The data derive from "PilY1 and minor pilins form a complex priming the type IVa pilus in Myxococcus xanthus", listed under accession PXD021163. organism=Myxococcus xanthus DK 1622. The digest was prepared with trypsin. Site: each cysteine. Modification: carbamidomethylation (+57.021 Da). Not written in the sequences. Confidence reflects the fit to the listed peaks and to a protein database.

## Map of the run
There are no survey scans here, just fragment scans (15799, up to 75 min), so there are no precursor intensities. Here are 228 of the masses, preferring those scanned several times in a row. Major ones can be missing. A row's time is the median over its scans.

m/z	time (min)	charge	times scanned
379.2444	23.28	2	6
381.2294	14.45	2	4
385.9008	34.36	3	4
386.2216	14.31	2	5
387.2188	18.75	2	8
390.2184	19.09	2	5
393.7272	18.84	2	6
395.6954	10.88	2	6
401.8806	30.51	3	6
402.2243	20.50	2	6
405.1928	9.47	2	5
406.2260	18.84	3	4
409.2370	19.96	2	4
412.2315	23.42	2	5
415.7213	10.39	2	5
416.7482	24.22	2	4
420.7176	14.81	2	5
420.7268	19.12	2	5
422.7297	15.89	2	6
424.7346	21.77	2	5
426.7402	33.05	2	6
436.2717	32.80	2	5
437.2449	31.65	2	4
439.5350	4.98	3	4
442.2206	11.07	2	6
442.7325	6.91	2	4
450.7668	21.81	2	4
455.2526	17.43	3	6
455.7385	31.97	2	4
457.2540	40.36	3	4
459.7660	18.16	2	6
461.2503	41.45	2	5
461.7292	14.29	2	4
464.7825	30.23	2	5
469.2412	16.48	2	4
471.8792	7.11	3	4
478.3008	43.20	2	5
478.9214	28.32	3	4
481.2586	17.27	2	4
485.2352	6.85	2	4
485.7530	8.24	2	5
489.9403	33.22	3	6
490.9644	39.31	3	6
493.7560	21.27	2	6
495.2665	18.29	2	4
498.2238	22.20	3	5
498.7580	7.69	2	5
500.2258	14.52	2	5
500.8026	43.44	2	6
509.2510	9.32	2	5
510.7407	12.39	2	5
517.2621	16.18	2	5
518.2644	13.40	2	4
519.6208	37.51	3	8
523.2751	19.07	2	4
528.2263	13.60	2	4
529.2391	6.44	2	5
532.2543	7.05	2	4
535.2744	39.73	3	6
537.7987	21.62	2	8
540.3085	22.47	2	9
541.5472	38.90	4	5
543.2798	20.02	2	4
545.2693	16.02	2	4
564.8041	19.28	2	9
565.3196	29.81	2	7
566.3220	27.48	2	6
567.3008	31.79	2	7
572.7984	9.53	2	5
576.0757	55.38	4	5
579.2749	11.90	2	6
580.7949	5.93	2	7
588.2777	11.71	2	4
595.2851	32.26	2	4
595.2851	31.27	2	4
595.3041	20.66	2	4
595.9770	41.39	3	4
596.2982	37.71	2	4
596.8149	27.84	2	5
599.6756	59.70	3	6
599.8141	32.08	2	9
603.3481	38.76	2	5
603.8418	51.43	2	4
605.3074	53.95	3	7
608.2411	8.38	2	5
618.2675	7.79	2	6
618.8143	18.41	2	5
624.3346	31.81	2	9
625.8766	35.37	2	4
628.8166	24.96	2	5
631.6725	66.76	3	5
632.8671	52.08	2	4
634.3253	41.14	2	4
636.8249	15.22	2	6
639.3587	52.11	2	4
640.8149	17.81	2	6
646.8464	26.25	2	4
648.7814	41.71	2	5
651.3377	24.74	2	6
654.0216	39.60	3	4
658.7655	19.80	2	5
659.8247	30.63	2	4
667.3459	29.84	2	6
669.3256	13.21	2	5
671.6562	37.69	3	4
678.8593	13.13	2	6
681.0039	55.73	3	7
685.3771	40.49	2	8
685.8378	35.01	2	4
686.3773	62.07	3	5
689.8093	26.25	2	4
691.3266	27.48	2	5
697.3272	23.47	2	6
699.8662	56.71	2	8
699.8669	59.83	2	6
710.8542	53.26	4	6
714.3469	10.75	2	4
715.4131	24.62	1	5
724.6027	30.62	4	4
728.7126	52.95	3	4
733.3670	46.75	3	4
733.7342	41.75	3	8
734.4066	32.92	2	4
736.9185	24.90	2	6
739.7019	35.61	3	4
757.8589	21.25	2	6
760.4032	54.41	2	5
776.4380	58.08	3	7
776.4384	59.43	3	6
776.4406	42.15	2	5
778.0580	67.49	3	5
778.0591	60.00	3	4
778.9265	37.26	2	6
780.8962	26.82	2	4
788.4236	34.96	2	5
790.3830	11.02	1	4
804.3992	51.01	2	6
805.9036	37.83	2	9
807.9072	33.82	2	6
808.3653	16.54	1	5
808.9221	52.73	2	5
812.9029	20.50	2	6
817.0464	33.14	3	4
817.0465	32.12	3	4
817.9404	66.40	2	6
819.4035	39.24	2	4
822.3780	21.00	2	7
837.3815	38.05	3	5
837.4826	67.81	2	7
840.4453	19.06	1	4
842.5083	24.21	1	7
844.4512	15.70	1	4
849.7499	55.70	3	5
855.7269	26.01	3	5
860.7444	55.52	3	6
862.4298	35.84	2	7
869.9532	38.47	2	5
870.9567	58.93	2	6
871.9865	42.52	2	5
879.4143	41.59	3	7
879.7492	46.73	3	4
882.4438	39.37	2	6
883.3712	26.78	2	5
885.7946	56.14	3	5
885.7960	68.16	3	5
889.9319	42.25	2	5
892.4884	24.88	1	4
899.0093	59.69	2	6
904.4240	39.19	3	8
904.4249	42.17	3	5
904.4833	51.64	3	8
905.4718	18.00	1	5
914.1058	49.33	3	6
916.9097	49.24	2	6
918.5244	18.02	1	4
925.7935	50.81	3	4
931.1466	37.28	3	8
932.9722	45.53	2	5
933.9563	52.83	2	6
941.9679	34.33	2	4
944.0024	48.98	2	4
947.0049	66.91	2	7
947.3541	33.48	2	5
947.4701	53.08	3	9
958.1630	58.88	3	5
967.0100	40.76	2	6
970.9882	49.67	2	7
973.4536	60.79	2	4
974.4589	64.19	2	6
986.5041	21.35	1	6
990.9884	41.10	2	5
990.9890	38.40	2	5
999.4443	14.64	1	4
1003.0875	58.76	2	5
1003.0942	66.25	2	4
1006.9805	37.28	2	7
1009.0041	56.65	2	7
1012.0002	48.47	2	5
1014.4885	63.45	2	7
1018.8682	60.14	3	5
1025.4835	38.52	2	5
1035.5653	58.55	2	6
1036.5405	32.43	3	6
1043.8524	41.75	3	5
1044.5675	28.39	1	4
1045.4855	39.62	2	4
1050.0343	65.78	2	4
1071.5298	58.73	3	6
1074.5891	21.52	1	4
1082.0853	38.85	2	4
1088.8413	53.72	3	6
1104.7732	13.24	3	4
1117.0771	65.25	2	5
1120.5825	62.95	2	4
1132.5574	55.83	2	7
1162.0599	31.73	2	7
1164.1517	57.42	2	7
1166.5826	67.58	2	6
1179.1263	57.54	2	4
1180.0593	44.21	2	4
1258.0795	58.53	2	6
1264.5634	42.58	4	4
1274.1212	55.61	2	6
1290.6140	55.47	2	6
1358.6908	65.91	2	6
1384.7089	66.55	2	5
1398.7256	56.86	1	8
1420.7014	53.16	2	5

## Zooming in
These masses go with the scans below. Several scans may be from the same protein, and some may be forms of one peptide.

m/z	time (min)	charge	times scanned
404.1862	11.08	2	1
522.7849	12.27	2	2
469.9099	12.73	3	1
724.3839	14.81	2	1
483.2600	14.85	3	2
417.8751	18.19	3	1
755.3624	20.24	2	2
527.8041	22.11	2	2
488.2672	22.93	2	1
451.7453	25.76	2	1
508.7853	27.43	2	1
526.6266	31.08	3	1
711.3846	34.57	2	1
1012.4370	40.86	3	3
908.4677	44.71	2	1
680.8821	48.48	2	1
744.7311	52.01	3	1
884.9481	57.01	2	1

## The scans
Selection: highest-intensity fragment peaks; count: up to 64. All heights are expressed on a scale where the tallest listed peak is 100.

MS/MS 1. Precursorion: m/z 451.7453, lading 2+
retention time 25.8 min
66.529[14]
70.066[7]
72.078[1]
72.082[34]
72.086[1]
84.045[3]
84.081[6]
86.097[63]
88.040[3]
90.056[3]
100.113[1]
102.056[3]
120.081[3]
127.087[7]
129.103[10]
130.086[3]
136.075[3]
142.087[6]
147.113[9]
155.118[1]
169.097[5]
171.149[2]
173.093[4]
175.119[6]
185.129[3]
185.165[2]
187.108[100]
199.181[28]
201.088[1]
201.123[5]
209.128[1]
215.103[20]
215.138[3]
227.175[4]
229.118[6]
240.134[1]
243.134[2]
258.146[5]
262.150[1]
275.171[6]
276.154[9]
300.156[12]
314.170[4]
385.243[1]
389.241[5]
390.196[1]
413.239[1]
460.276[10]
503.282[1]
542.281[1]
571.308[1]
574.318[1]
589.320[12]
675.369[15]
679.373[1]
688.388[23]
Proposed peptide: DVVEALEK
Confidence: 99%
Other possibilities: none found
Protein: Signal peptide peptidase SppA, 67K type (sppA, Q1CVH2)
Identified fragments: y1 at 147.11; y2 at 276.15; y3 at 389.24; y4 at 460.28; y5 at 589.32; y6 at 688.39; b2 at 215.10; b3 at 314.17; y1-H2O at 129.10; y1-NH3 at 130.09; y2-H2O at 258.15; y5-H2O at 571.31; a1 at 88.04; a2 at 187.11; EA-CO internal at 173.09; AL internal at 185.13; EA internal at 201.09; VE-CO internal at 201.12; LE-CO internal at 215.14; VE internal at 229.12; LE internal at 243.13; VEA internal at 300.16; VEAL internal at 413.24; V immonium at 72.08; E-H2O immonium at 84.05; K-NH3 immonium at 84.08; L/I immonium at 86.10; E immonium at 102.06
Looks chimeric with: LITALDGAK (2+, m/z 451.27): b2 at 227.18; y3 at 275.17; y4 at 390.20; y5 at 503.28; y6 at 574.32; y7 at 675.37

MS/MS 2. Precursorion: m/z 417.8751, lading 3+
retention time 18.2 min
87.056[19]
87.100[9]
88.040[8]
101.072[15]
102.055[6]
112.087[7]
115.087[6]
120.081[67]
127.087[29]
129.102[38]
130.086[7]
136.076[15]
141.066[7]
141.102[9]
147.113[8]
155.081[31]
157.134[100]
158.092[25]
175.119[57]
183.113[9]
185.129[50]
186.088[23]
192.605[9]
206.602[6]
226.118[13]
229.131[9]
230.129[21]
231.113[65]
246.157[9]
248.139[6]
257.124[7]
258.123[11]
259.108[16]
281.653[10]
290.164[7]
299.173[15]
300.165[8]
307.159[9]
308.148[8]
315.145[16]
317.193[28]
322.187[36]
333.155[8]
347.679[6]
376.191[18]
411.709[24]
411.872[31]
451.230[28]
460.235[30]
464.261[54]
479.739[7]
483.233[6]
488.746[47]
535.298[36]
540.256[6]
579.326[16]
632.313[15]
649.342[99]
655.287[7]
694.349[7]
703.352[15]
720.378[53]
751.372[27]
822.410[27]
Proposed peptide: QFGPAGDKEFR
Confidence: 99%
Other possibilities: none found
Protein: acyl-CoA oxidase (MXAN_6432, Q1CYG7)
Identified fragments: y1 at 175.12; y2 at 322.19; y3 at 451.23; y3(2+) at 226.12; y4 at 579.33; y4(2+) at 290.16; y5 at 694.35; y5(2+) at 347.68; y6 at 751.37; y6(2+) at 376.19; y7 at 822.41; y7(2+) at 411.71; y8(2+) at 460.24; y8(3+) at 307.16; y9(2+) at 488.75; b3 at 333.16; y1-NH3 at 158.09; y4-NH3(2+) at 281.65; y9-H2O(2+) at 479.74; b2-H2O at 258.12; b2-NH3 at 259.11; b3-H2O at 315.15; b5-H2O at 483.23; b6-H2O at 540.26; b7-H2O at 655.29; a1 at 101.07; a2 at 248.14; p-H2O(3+) at 411.87; GP-CO internal at 127.09; GP internal at 155.08; D immonium at 88.04; E immonium at 102.06; R-NH3 immonium at 112.09; F immonium at 120.08

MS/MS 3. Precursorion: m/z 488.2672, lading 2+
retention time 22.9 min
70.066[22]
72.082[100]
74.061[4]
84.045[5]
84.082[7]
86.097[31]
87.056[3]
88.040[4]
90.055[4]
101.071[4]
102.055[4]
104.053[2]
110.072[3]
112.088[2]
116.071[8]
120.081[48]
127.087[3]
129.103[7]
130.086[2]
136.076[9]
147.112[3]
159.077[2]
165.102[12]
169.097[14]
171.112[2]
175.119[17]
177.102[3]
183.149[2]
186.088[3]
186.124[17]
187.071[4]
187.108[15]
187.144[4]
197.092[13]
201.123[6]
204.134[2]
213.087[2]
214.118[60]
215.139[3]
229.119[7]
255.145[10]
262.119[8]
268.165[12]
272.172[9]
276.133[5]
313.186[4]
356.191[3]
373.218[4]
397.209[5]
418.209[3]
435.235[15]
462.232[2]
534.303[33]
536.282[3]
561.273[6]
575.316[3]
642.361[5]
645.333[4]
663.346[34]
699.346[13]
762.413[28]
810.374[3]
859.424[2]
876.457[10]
Proposed peptide: VNVEVYPR
Confidence: 99%
Other possibilities: none found
Protein: Signal peptide peptidase SppA, 67K type (sppA, Q1CVH2)
Identified fragments: y1 at 175.12; y2 at 272.17; y3 at 435.24; y4 at 534.30; y5 at 663.35; y6 at 762.41; y7 at 876.46; b2 at 214.12; b3 at 313.19; y2-NH3 at 255.15; y3-NH3 at 418.21; y5-H2O at 645.33; y7-NH3 at 859.42; b2-NH3 at 197.09; a2 at 186.12; VE-CO internal at 201.12; VE internal at 229.12; P immonium at 70.07; V immonium at 72.08; E-H2O immonium at 84.05; N immonium at 87.06; E immonium at 102.06; R-NH3 immonium at 112.09; Y immonium at 136.08

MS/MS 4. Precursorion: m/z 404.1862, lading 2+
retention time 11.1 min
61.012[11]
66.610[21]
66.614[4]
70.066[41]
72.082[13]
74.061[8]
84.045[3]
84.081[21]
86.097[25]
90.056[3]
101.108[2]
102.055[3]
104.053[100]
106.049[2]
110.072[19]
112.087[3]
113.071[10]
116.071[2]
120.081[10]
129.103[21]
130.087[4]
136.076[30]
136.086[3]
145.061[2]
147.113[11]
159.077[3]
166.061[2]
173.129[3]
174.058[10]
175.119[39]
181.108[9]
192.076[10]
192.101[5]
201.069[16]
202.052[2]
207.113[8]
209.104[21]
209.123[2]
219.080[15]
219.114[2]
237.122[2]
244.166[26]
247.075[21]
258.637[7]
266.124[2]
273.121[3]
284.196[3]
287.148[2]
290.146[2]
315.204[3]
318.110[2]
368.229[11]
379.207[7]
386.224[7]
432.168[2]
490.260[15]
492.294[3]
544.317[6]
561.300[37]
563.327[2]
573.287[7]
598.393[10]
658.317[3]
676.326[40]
Proposed peptide: MDASLDR
Confidence: 99%
Other possibilities: none found
Protein: Signal peptide peptidase SppA, 67K type (sppA, Q1CVH2)
Identified fragments: y1 at 175.12; y2 at 290.15; y4 at 490.26; y5 at 561.30; y6 at 676.33; b2 at 247.08; b3 at 318.11; y2-NH3 at 273.12; y4-NH3(2+) at 237.12; y6-H2O at 658.32; a2 at 219.08; AS internal at 159.08; L/I immonium at 86.10; M immonium at 104.05; R-NH3 immonium at 112.09

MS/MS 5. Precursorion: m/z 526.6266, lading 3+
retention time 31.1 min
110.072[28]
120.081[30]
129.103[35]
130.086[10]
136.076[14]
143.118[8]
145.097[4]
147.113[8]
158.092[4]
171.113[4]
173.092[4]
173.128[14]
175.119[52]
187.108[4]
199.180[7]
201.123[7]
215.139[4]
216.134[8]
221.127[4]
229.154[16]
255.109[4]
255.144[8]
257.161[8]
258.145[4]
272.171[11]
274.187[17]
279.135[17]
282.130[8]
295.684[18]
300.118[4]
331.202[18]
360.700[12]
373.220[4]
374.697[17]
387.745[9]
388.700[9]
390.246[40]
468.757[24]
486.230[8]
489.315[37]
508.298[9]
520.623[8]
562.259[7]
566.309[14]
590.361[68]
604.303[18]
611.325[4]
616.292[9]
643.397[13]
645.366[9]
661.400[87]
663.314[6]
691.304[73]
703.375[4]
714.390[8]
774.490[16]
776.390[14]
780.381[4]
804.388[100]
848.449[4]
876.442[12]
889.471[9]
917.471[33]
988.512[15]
Proposed peptide: FREEELLATVSKR
Confidence: 99%
Other possibilities: none found
Protein: acyl-CoA oxidase (MXAN_6432, Q1CYG7)
Identified fragments: y1 at 175.12; y3 at 390.25; y4 at 489.32; y5 at 590.36; y5(2+) at 295.68; y6 at 661.40; y6(2+) at 331.20; y7 at 774.49; y7(2+) at 387.75; b4 at 562.26; b5 at 691.30; b6 at 804.39; b7 at 917.47; b8 at 988.51; y1-NH3 at 158.09; y3-NH3 at 373.22; a5 at 663.31; a6 at 776.39; a7 at 889.47; p-H2O(3+) at 520.62; AT-CO internal at 145.10; AT internal at 173.09; TV-CO internal at 173.13; VS internal at 187.11; TV internal at 201.12; SK internal at 216.13; F immonium at 120.08

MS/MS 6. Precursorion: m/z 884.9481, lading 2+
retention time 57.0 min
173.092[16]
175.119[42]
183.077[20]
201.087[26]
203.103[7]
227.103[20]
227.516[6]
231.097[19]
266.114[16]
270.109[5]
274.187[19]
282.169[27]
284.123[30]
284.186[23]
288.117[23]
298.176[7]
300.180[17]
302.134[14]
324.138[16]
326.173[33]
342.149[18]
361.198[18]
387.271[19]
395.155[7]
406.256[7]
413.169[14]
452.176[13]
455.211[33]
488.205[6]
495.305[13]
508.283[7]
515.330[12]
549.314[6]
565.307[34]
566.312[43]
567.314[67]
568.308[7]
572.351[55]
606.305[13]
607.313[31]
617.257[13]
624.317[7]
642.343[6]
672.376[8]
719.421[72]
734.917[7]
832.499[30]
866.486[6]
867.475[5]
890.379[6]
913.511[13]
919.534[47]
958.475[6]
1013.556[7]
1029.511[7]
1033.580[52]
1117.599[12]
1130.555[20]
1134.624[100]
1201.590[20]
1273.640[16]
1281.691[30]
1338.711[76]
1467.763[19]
Proposed peptide: EATEGFTNSLFGQIVR
Confidence: 99%
Other possibilities: none found
Protein: Signal peptide peptidase SppA, 67K type (sppA, Q1CVH2)
Identified fragments: y1 at 175.12; y2 at 274.19; y3 at 387.27; y4 at 515.33; y5 at 572.35; y6 at 719.42; y7 at 832.50; y8 at 919.53; y9 at 1033.58; y10 at 1134.62; y11 at 1281.69; y12 at 1338.71; y13 at 1467.76; b2 at 201.09; b3 at 302.13; y9-H2O(2+) at 508.28; y10-NH3 at 1117.60; b2-H2O at 183.08; b3-H2O at 284.12; b4-H2O at 413.17; b6-H2O at 617.26; a2 at 173.09; TE-CO internal at 203.10; TE internal at 231.10; TEG-H2O internal at 270.11; TEG internal at 288.12

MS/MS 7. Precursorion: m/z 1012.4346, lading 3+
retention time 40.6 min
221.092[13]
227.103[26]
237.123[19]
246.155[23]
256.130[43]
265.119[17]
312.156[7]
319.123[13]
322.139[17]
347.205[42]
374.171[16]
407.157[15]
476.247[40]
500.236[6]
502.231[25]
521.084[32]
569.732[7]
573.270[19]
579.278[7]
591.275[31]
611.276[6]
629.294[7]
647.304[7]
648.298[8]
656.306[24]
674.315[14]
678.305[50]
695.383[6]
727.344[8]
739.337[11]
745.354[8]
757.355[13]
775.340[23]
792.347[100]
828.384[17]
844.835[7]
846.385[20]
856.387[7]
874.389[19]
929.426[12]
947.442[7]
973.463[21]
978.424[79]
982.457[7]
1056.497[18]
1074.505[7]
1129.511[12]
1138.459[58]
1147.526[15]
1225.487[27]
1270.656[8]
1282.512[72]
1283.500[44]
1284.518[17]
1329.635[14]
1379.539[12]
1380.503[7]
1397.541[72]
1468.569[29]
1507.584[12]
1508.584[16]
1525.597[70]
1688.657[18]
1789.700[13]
Proposed peptide: ATTPEFQATAEVTYGADGSCWNSDETAR
Confidence: 99%
Other possibilities: none found
Protein: Lipoprotein (MXAN_5390, Q1D1D6)
Identified fragments: y2 at 246.16; y3 at 347.21; y4 at 476.25; y5 at 591.28; y6 at 678.31; y7 at 792.35; y8 at 978.42; y9 at 1138.46; y9(2+) at 569.73; y10 at 1225.49; y11 at 1282.51; y12 at 1397.54; y13 at 1468.57; y14 at 1525.60; y15 at 1688.66; y15(2+) at 844.84; y16 at 1789.70; b5 at 500.24; b6 at 647.30; b9 at 947.44; b11 at 1147.53; y5-H2O at 573.27; y12-H2O at 1379.54; y12-NH3 at 1380.50; y14-H2O at 1507.58; y14-NH3 at 1508.58; b3-H2O at 256.13; b6-H2O at 629.29; b7-H2O at 757.36; b8-H2O at 828.38; b9-H2O at 929.43; b11-H2O at 1129.51; b13-H2O at 1329.64; YG internal at 221.09; PE internal at 227.10; TY-CO internal at 237.12; TY internal at 265.12; TYG internal at 322.14; PEF internal at 374.17; YGAD internal at 407.16; PEFQ internal at 502.23; PEFQAT internal at 674.32

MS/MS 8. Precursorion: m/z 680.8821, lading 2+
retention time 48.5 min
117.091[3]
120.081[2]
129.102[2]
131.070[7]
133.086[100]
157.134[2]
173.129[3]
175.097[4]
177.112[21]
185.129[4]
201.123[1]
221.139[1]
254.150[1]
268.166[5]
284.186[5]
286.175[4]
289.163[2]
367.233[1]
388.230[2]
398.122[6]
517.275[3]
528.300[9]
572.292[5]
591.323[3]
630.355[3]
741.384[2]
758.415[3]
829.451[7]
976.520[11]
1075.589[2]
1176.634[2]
Proposed peptide: IATVFAQLEVGGR
Confidence: 99%
Other possibilities: none found
Protein: acyl-CoA oxidase (MXAN_6432, Q1CYG7)
Identified fragments: y3 at 289.16; y4 at 388.23; y5 at 517.28; y6 at 630.36; y7 at 758.42; y8 at 829.45; y9 at 976.52; y10 at 1075.59; y11 at 1176.63; b2 at 185.13; b3 at 286.18; y7-NH3 at 741.38; b3-H2O at 268.17; b4-H2O at 367.23; a2 at 157.13; F immonium at 120.08

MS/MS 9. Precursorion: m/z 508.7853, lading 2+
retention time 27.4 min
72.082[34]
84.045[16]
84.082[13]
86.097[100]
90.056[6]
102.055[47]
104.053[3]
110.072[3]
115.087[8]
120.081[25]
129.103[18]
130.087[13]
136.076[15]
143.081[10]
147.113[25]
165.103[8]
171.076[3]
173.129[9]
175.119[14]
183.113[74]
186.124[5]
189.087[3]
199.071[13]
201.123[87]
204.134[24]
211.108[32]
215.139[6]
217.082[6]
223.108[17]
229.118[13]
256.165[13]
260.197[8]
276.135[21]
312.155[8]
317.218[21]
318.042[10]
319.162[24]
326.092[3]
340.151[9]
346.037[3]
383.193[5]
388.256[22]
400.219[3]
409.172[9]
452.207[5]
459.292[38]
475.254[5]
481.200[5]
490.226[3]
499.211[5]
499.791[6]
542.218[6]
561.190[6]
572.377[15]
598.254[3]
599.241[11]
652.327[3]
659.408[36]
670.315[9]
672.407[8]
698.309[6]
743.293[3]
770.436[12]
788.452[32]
Proposed peptide: EVESLAAGLK
Confidence: 99%
Other possibilities: none found
Protein: acyl-CoA oxidase (MXAN_6432, Q1CYG7)
Identified fragments: y1 at 147.11; y2 at 260.20; y3 at 317.22; y4 at 388.26; y5 at 459.29; y6 at 572.38; y7 at 659.41; y8 at 788.45; b2 at 229.12; y1-H2O at 129.10; y1-NH3 at 130.09; y8-H2O at 770.44; b2-H2O at 211.11; b3-H2O at 340.15; a1 at 102.06; a2 at 201.12; AA-CO internal at 115.09; AA internal at 143.08; ES-CO internal at 189.09; ES-H2O internal at 199.07; ES internal at 217.08; LAA internal at 256.17; V immonium at 72.08; E-H2O immonium at 84.05; K-NH3 immonium at 84.08; L/I immonium at 86.10

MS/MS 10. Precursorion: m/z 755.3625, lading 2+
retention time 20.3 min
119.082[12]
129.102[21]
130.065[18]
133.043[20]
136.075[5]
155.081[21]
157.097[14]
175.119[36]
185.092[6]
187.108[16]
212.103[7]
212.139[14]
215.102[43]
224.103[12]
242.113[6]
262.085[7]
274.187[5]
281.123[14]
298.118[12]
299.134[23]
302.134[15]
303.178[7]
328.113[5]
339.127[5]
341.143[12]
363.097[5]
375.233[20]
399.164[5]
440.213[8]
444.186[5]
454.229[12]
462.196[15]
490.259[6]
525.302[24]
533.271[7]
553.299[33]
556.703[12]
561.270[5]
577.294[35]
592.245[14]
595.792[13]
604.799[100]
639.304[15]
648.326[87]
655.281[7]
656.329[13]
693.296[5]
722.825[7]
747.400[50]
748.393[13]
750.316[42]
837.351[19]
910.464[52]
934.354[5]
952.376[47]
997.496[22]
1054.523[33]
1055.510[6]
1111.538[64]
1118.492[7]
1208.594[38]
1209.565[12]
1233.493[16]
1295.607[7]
Proposed peptide: VDSPGGSYVASDTVR
Confidence: 99%
Other possibilities: none found
Protein: Signal peptide peptidase SppA, 67K type (sppA, Q1CVH2)
Identified fragments: y1 at 175.12; y2 at 274.19; y3 at 375.23; y4 at 490.26; y5 at 577.29; y6 at 648.33; y7 at 747.40; y8 at 910.46; y9 at 997.50; y10 at 1054.52; y11 at 1111.54; y12 at 1208.59; y12(2+) at 604.80; b2 at 215.10; b3 at 302.13; y12-H2O(2+) at 595.79; y13-H2O(2+) at 639.30; a2 at 187.11; PG internal at 155.08; SP-CO internal at 157.10; SP internal at 185.09; PGG internal at 212.10; SPG-H2O internal at 224.10; SPG internal at 242.11; SPGG internal at 299.13; PGGSY internal at 462.20; PGGSYV internal at 561.27; Y immonium at 136.08

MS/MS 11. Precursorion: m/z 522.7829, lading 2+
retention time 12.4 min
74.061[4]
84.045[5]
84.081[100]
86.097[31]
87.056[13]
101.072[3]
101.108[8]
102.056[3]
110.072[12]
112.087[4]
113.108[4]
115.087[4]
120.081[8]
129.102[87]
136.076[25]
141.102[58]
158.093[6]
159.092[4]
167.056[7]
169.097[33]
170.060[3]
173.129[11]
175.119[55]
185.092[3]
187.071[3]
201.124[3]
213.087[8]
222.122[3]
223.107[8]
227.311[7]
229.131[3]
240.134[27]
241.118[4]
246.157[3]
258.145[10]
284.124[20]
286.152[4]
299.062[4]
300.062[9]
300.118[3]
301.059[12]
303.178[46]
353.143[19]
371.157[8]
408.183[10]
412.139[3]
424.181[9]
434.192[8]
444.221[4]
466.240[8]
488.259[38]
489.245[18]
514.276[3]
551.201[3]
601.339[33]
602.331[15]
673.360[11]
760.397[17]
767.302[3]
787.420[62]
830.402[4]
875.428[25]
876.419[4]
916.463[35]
Proposed peptide: KEWIGNAAR
Confidence: 99%
Other possibilities: none found
Protein: acyl-CoA oxidase (MXAN_6432, Q1CYG7)
Identified fragments: y1 at 175.12; y2 at 246.16; y5 at 488.26; y6 at 601.34; y7 at 787.42; y8 at 916.46; b2 at 258.15; b3 at 444.22; y1-NH3 at 158.09; y2-NH3 at 229.13; b2-H2O at 240.13; b2-NH3 at 241.12; a1 at 101.11; p-NH3(2+) at 514.28; E-H2O immonium at 84.05; K-NH3 immonium at 84.08; L/I immonium at 86.10; N immonium at 87.06; E immonium at 102.06; R-NH3 immonium at 112.09; W immonium at 159.09

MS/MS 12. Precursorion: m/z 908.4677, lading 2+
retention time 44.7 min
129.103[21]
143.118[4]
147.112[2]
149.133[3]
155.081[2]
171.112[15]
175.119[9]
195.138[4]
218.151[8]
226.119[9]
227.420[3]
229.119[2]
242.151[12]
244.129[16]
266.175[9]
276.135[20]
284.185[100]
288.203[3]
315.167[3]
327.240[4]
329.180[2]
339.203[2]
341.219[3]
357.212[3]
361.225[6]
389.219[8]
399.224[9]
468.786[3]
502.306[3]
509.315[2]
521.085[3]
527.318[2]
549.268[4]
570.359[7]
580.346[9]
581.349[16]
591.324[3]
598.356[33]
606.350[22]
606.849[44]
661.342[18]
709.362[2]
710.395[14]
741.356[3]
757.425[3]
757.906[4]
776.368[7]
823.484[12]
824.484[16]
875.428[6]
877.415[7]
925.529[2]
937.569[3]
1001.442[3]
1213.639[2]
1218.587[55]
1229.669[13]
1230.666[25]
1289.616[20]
Proposed peptide: GLIDKAPLMAQEAMEAK
Confidence: 99%
Other possibilities: none found
Protein: Signal peptide peptidase SppA, 67K type (sppA, Q1CVH2)
Identified fragments: y1 at 147.11; y2 at 218.15; y5 at 549.27; y8 at 877.42; y11 at 1218.59; y12 at 1289.62; y13(2+) at 709.36; b2 at 171.11; b4 at 399.22; b5 at 527.32; b6 at 598.36; y1-H2O at 129.10; y3-H2O at 329.18; b5-H2O at 509.32; b6-H2O at 580.35; b13-NH3(2+) at 661.34; a2 at 143.12; a6 at 570.36; DKA internal at 315.17; IDK internal at 357.21

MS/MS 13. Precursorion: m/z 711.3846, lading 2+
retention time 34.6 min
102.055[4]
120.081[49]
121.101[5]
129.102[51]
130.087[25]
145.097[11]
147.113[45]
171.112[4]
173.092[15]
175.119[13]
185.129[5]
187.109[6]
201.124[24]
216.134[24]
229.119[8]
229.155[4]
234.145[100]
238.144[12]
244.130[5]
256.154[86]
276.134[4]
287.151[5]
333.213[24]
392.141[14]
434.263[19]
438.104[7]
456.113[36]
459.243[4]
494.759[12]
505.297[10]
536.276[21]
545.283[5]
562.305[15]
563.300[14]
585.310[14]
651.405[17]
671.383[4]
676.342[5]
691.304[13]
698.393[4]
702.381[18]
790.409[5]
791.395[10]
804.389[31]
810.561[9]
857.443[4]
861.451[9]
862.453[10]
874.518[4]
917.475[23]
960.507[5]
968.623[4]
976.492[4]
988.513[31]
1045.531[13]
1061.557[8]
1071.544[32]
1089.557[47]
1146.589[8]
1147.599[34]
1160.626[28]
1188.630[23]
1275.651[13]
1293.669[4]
Compared with scan 5, this peptide measures about 156.10 Da lighter. The peaks in common include that scan's b5, b6, b7 and b8. Moved by the same mass: scan 5's y3 to 234.15 (y2 here), y4 to 333.21 (y3 here), y5 to 434.26 (y4 here), y6 to 505.30 (y5 here).
Proposed peptide: FREEELLATVSK
Confidence: 99%
Other possibilities: none found
Protein: acyl-CoA oxidase (MXAN_6432, Q1CYG7)
Identified fragments: y1 at 147.11; y2 at 234.15; y3 at 333.21; y4 at 434.26; y5 at 505.30; b5 at 691.30; b6 at 804.39; b7 at 917.48; b7(2+) at 459.24; b8 at 988.51; b8(2+) at 494.76; b9 at 1089.56; b9(2+) at 545.28; b10 at 1188.63; b11 at 1275.65; y1-H2O at 129.10; y1-NH3 at 130.09; y2-H2O at 216.13; b2-NH3 at 287.15; b9-H2O at 1071.54; b9-H2O(2+) at 536.28; a9 at 1061.56; a10 at 1160.63; p-H2O(2+) at 702.38; AT-CO internal at 145.10; AT internal at 173.09; LA internal at 185.13; VS internal at 187.11; TV internal at 201.12; E immonium at 102.06; F immonium at 120.08

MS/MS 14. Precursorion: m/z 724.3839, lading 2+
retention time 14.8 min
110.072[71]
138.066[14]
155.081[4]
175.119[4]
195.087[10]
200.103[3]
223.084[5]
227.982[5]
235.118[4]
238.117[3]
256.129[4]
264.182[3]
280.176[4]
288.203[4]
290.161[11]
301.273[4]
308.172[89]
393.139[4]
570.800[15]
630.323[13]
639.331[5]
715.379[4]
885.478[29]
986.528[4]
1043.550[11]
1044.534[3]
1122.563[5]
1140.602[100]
Proposed peptide: IGHPGTPAATQELR
Confidence: 99%
Other possibilities: none found
Protein: Signal peptide peptidase SppA, 67K type (sppA, Q1CVH2)
Identified fragments: y1 at 175.12; y2 at 288.20; y8 at 885.48; y9 at 986.53; y10 at 1043.55; y11 at 1140.60; y11(2+) at 570.80; y12(2+) at 639.33; b3 at 308.17; y12-H2O(2+) at 630.32; b3-H2O at 290.16; a3 at 280.18; p-H2O(2+) at 715.38; PG internal at 155.08; GH internal at 195.09; HP internal at 235.12; PGT-H2O internal at 238.12; PGT internal at 256.13; H immonium at 110.07

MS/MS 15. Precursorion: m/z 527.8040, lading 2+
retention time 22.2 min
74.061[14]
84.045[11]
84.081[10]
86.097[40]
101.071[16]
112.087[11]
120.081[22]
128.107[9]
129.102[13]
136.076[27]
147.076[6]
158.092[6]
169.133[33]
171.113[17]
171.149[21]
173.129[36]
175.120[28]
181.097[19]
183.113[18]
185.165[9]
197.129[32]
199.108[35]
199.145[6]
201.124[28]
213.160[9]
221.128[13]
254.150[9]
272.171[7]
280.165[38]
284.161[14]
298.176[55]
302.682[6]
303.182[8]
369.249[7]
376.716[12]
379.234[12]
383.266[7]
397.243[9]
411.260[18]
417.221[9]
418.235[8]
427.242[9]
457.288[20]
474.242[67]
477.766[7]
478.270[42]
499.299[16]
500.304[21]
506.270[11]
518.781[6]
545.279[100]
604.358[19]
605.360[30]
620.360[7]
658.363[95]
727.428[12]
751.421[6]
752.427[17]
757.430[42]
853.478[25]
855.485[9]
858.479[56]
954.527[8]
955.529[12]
Proposed peptide: VPTVLAGGAGGR
Confidence: 99%
Other possibilities: none found
Protein: Tat (Twin-arginine translocation) pathway signal sequence domain protein (MXAN_5487, Q1D143)
Identified fragments: y1 at 175.12; y5 at 417.22; y6 at 474.24; y7 at 545.28; y8 at 658.36; y9 at 757.43; y10 at 858.48; y11 at 955.53; y11(2+) at 478.27; b2 at 197.13; b3 at 298.18; b4 at 397.24; y1-NH3 at 158.09; b3-H2O at 280.17; b4-H2O at 379.23; a2 at 169.13; a4 at 369.25; PT-CO internal at 171.11; TV-CO internal at 173.13; PT-H2O internal at 181.10; TV-H2O internal at 183.11; VL-CO internal at 185.17; PT internal at 199.11; TV internal at 201.12; VL internal at 213.16; PTVL internal at 411.26; T immonium at 74.06; L/I immonium at 86.10; R-NH3 immonium at 112.09

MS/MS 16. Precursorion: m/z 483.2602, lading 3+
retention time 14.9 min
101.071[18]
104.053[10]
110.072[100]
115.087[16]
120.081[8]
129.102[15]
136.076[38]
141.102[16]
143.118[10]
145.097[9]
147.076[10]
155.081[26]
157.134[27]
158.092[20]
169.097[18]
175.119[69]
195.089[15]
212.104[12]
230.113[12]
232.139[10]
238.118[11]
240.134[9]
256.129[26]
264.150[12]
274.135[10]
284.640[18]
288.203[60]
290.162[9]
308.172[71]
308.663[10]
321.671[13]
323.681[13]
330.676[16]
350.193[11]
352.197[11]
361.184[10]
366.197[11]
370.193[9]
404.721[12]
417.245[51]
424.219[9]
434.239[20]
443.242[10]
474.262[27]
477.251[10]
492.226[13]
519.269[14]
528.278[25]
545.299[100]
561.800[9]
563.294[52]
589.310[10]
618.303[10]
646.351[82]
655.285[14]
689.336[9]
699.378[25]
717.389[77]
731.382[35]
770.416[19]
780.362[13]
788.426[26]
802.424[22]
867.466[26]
Same neutral mass as scan 14, at another charge and at about the same time. Recurring here: that scan's b3, y1 and y2.
Proposed peptide: IGHPGTPAATQELR
Confidence: 99%
Other possibilities: none found
Protein: Signal peptide peptidase SppA, 67K type (sppA, Q1CVH2)
Identified fragments: y1 at 175.12; y2 at 288.20; y3 at 417.25; y4 at 545.30; y5 at 646.35; y5(2+) at 323.68; y6 at 717.39; y7 at 788.43; y8(2+) at 443.24; b3 at 308.17; b6 at 563.29; b7(2+) at 330.68; b8 at 731.38; b8(2+) at 366.20; b9 at 802.42; y1-NH3 at 158.09; y4-NH3 at 528.28; y4-H2O(2+) at 264.15; y6-H2O at 699.38; y6-H2O(2+) at 350.19; y7-H2O at 770.42; y8-H2O at 867.47; y8-H2O(2+) at 434.24; y11-H2O(2+) at 561.80; b3-H2O at 290.16; b7-H2O(2+) at 321.67; a2 at 143.12; PA-CO internal at 141.10; PG internal at 155.08; PA internal at 169.10; GH internal at 195.09; TQ-H2O internal at 212.10; TQ internal at 230.11; PGT-H2O internal at 238.12; PAA internal at 240.13; PGT internal at 256.13; PGTPA internal at 424.22; Q immonium at 101.07; H immonium at 110.07

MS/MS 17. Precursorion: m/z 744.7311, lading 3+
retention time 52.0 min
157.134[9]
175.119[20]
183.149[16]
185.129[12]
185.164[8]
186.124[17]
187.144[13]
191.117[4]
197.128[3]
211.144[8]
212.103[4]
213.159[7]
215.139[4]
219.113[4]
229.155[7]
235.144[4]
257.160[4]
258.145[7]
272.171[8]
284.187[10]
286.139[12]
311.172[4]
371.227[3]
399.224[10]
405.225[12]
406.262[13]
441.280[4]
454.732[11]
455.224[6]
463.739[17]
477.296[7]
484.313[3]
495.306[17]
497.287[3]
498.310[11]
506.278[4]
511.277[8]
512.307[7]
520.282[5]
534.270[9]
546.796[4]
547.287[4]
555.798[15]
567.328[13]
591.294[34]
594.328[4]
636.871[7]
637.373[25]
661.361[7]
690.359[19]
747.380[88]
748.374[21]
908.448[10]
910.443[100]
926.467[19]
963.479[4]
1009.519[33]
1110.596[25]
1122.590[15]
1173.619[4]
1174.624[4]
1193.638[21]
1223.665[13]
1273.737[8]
Proposed peptide: AGKPNVSGNTIALVYGVGEVMR
Confidence: 99%
Other possibilities: none found
Protein: Signal peptide peptidase SppA, 67K type (sppA, Q1CVH2)
Identified fragments: y1 at 175.12; y3 at 405.23; y4 at 534.27; y5 at 591.29; y6 at 690.36; y7 at 747.38; y8 at 910.44; y9 at 1009.52; y10 at 1122.59; y11 at 1193.64; b3 at 257.16; b6 at 567.33; b10 at 926.47; b10(2+) at 463.74; b11(2+) at 520.28; b12 at 1110.60; b12(2+) at 555.80; b13 at 1223.67; b10-H2O at 908.45; b10-H2O(2+) at 454.73; b10-NH3(2+) at 455.22; b11-H2O(2+) at 511.28; b12-H2O(2+) at 546.80; b12-NH3(2+) at 547.29; IA-CO internal at 157.13; IA internal at 185.13; LV-CO internal at 185.16; GK internal at 186.12; TI-CO internal at 187.14; TI-H2O internal at 197.13; PN internal at 212.10; LV internal at 213.16; TI internal at 215.14; VGE internal at 286.14; PNV internal at 311.17

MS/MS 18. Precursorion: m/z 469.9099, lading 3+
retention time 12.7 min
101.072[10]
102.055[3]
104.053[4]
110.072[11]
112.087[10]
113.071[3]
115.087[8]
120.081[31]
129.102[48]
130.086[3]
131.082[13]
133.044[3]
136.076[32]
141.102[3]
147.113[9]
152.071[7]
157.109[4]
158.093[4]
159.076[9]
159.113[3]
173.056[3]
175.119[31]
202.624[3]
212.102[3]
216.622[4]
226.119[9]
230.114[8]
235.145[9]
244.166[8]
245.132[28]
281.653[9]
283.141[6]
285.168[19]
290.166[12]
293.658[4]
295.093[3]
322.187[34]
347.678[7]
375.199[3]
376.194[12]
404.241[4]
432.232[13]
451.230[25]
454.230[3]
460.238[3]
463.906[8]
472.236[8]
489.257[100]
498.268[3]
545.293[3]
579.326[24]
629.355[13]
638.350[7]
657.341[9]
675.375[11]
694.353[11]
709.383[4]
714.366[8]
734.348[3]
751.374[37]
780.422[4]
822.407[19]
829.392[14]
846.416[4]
Relative to scan 2, this peptide measures about 156.10 Da heavier. Recurring here: scan 2's y4, y4(2+), y5, y5(2+), y6, y6(2+), y7 and y8(2+). Moved by the same mass: scan 2's b3 to 489.26 (b4 here).
Proposed peptide: RQFGPAGDKEFR
Confidence: 99%
Other possibilities: none found
Protein: acyl-CoA oxidase (MXAN_6432, Q1CYG7)
Identified fragments: y1 at 175.12; y2 at 322.19; y3 at 451.23; y3(2+) at 226.12; y4 at 579.33; y4(2+) at 290.17; y5 at 694.35; y5(2+) at 347.68; y6 at 751.37; y6(2+) at 376.19; y7 at 822.41; y8(2+) at 460.24; b2 at 285.17; b3 at 432.23; b3(2+) at 216.62; b4 at 489.26; b4(2+) at 245.13; b5(2+) at 293.66; b6 at 657.34; b7 at 714.37; b8 at 829.39; y1-H2O at 157.11; y1-NH3 at 158.09; y4-NH3(2+) at 281.65; y6-NH3 at 734.35; b4-NH3 at 472.24; a3 at 404.24; a6 at 629.36; p-H2O(3+) at 463.91; GD internal at 173.06; GPAG internal at 283.14; Q immonium at 101.07; E immonium at 102.06; R-NH3 immonium at 112.09; F immonium at 120.08

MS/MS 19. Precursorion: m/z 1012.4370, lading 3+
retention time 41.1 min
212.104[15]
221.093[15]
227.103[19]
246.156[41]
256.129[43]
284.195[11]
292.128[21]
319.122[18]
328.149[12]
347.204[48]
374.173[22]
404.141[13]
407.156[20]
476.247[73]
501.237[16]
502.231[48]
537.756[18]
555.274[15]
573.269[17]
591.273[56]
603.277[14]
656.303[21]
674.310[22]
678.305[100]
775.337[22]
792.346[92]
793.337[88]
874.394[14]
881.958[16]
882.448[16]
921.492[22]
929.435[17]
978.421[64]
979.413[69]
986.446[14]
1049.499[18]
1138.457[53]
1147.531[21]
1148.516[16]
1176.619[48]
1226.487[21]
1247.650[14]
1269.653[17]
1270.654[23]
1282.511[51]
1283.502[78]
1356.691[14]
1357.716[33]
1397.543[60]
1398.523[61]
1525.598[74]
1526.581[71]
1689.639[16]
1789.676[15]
The same precursor as scan 7 and at about the same time. Shared peaks include scan 7's y5, y6, y7, y8, y9, y11, y12 and y14.
Proposed peptide: ATTPEFQATAEVTYGADGSCWNSDETAR
Confidence: 90%
Other possibilities: none found
Protein: Lipoprotein (MXAN_5390, Q1D1D6)
Identified fragments: y2 at 246.16; y3 at 347.20; y4 at 476.25; y5 at 591.27; y6 at 678.31; y7 at 792.35; y8 at 978.42; y9 at 1138.46; y11 at 1282.51; y12 at 1397.54; y14 at 1525.60; b11 at 1147.53; y5-H2O at 573.27; b3-H2O at 256.13; b9-H2O at 929.44; YG internal at 221.09; PE internal at 227.10; YGA internal at 292.13; TPE internal at 328.15; PEF internal at 374.17; YGAD internal at 407.16; PEFQ internal at 502.23; PEFQAT internal at 674.31

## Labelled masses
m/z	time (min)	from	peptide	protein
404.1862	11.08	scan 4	MDASLDR	sppA
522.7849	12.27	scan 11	KEWIGNAAR	acyl-CoA oxidase (Q1CYG7)
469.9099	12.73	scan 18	RQFGPAGDKEFR	acyl-CoA oxidase (Q1CYG7)
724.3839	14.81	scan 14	IGHPGTPAATQELR	sppA
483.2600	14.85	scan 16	IGHPGTPAATQELR	sppA
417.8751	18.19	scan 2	QFGPAGDKEFR	acyl-CoA oxidase (Q1CYG7)
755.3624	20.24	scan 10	VDSPGGSYVASDTVR	sppA
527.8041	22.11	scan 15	VPTVLAGGAGGR	Tat (Twin-arginine translocation) pathway signal sequence domain protein (Q1D143)
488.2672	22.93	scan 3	VNVEVYPR	sppA
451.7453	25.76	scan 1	DVVEALEK	sppA
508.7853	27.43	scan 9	EVESLAAGLK	acyl-CoA oxidase (Q1CYG7)
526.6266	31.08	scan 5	FREEELLATVSKR	acyl-CoA oxidase (Q1CYG7)
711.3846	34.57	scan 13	FREEELLATVSK	acyl-CoA oxidase (Q1CYG7)
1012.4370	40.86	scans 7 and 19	ATTPEFQATAEVTYGADGSCWNSDETAR	Lipoprotein (Q1D1D6)
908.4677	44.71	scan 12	GLIDKAPLMAQEAMEAK	sppA
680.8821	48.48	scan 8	IATVFAQLEVGGR	acyl-CoA oxidase (Q1CYG7)
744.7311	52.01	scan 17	AGKPNVSGNTIALVYGVGEVMR	sppA
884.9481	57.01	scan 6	EATEGFTNSLFGQIVR	sppA

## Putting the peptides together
- Scans 1, 3, 4, 6, 10, 12, 14, 16 and 17: 8 peptides of Signal peptide peptidase SppA, 67K type (sppA, Q1CVH2). These scans cover residues 157-164, 178-191, 287-302, 317-333, 368-389, 428-442, 534-540 and 605-612 of its 680 residues.
- Scans 2, 5, 8, 9, 11, 13 and 18: 7 peptides of acyl-CoA oxidase (MXAN_6432, Q1CYG7). These scans cover residues 209-217, 221-233, 347-358, 400-409 and 521-533 of its 660 residues.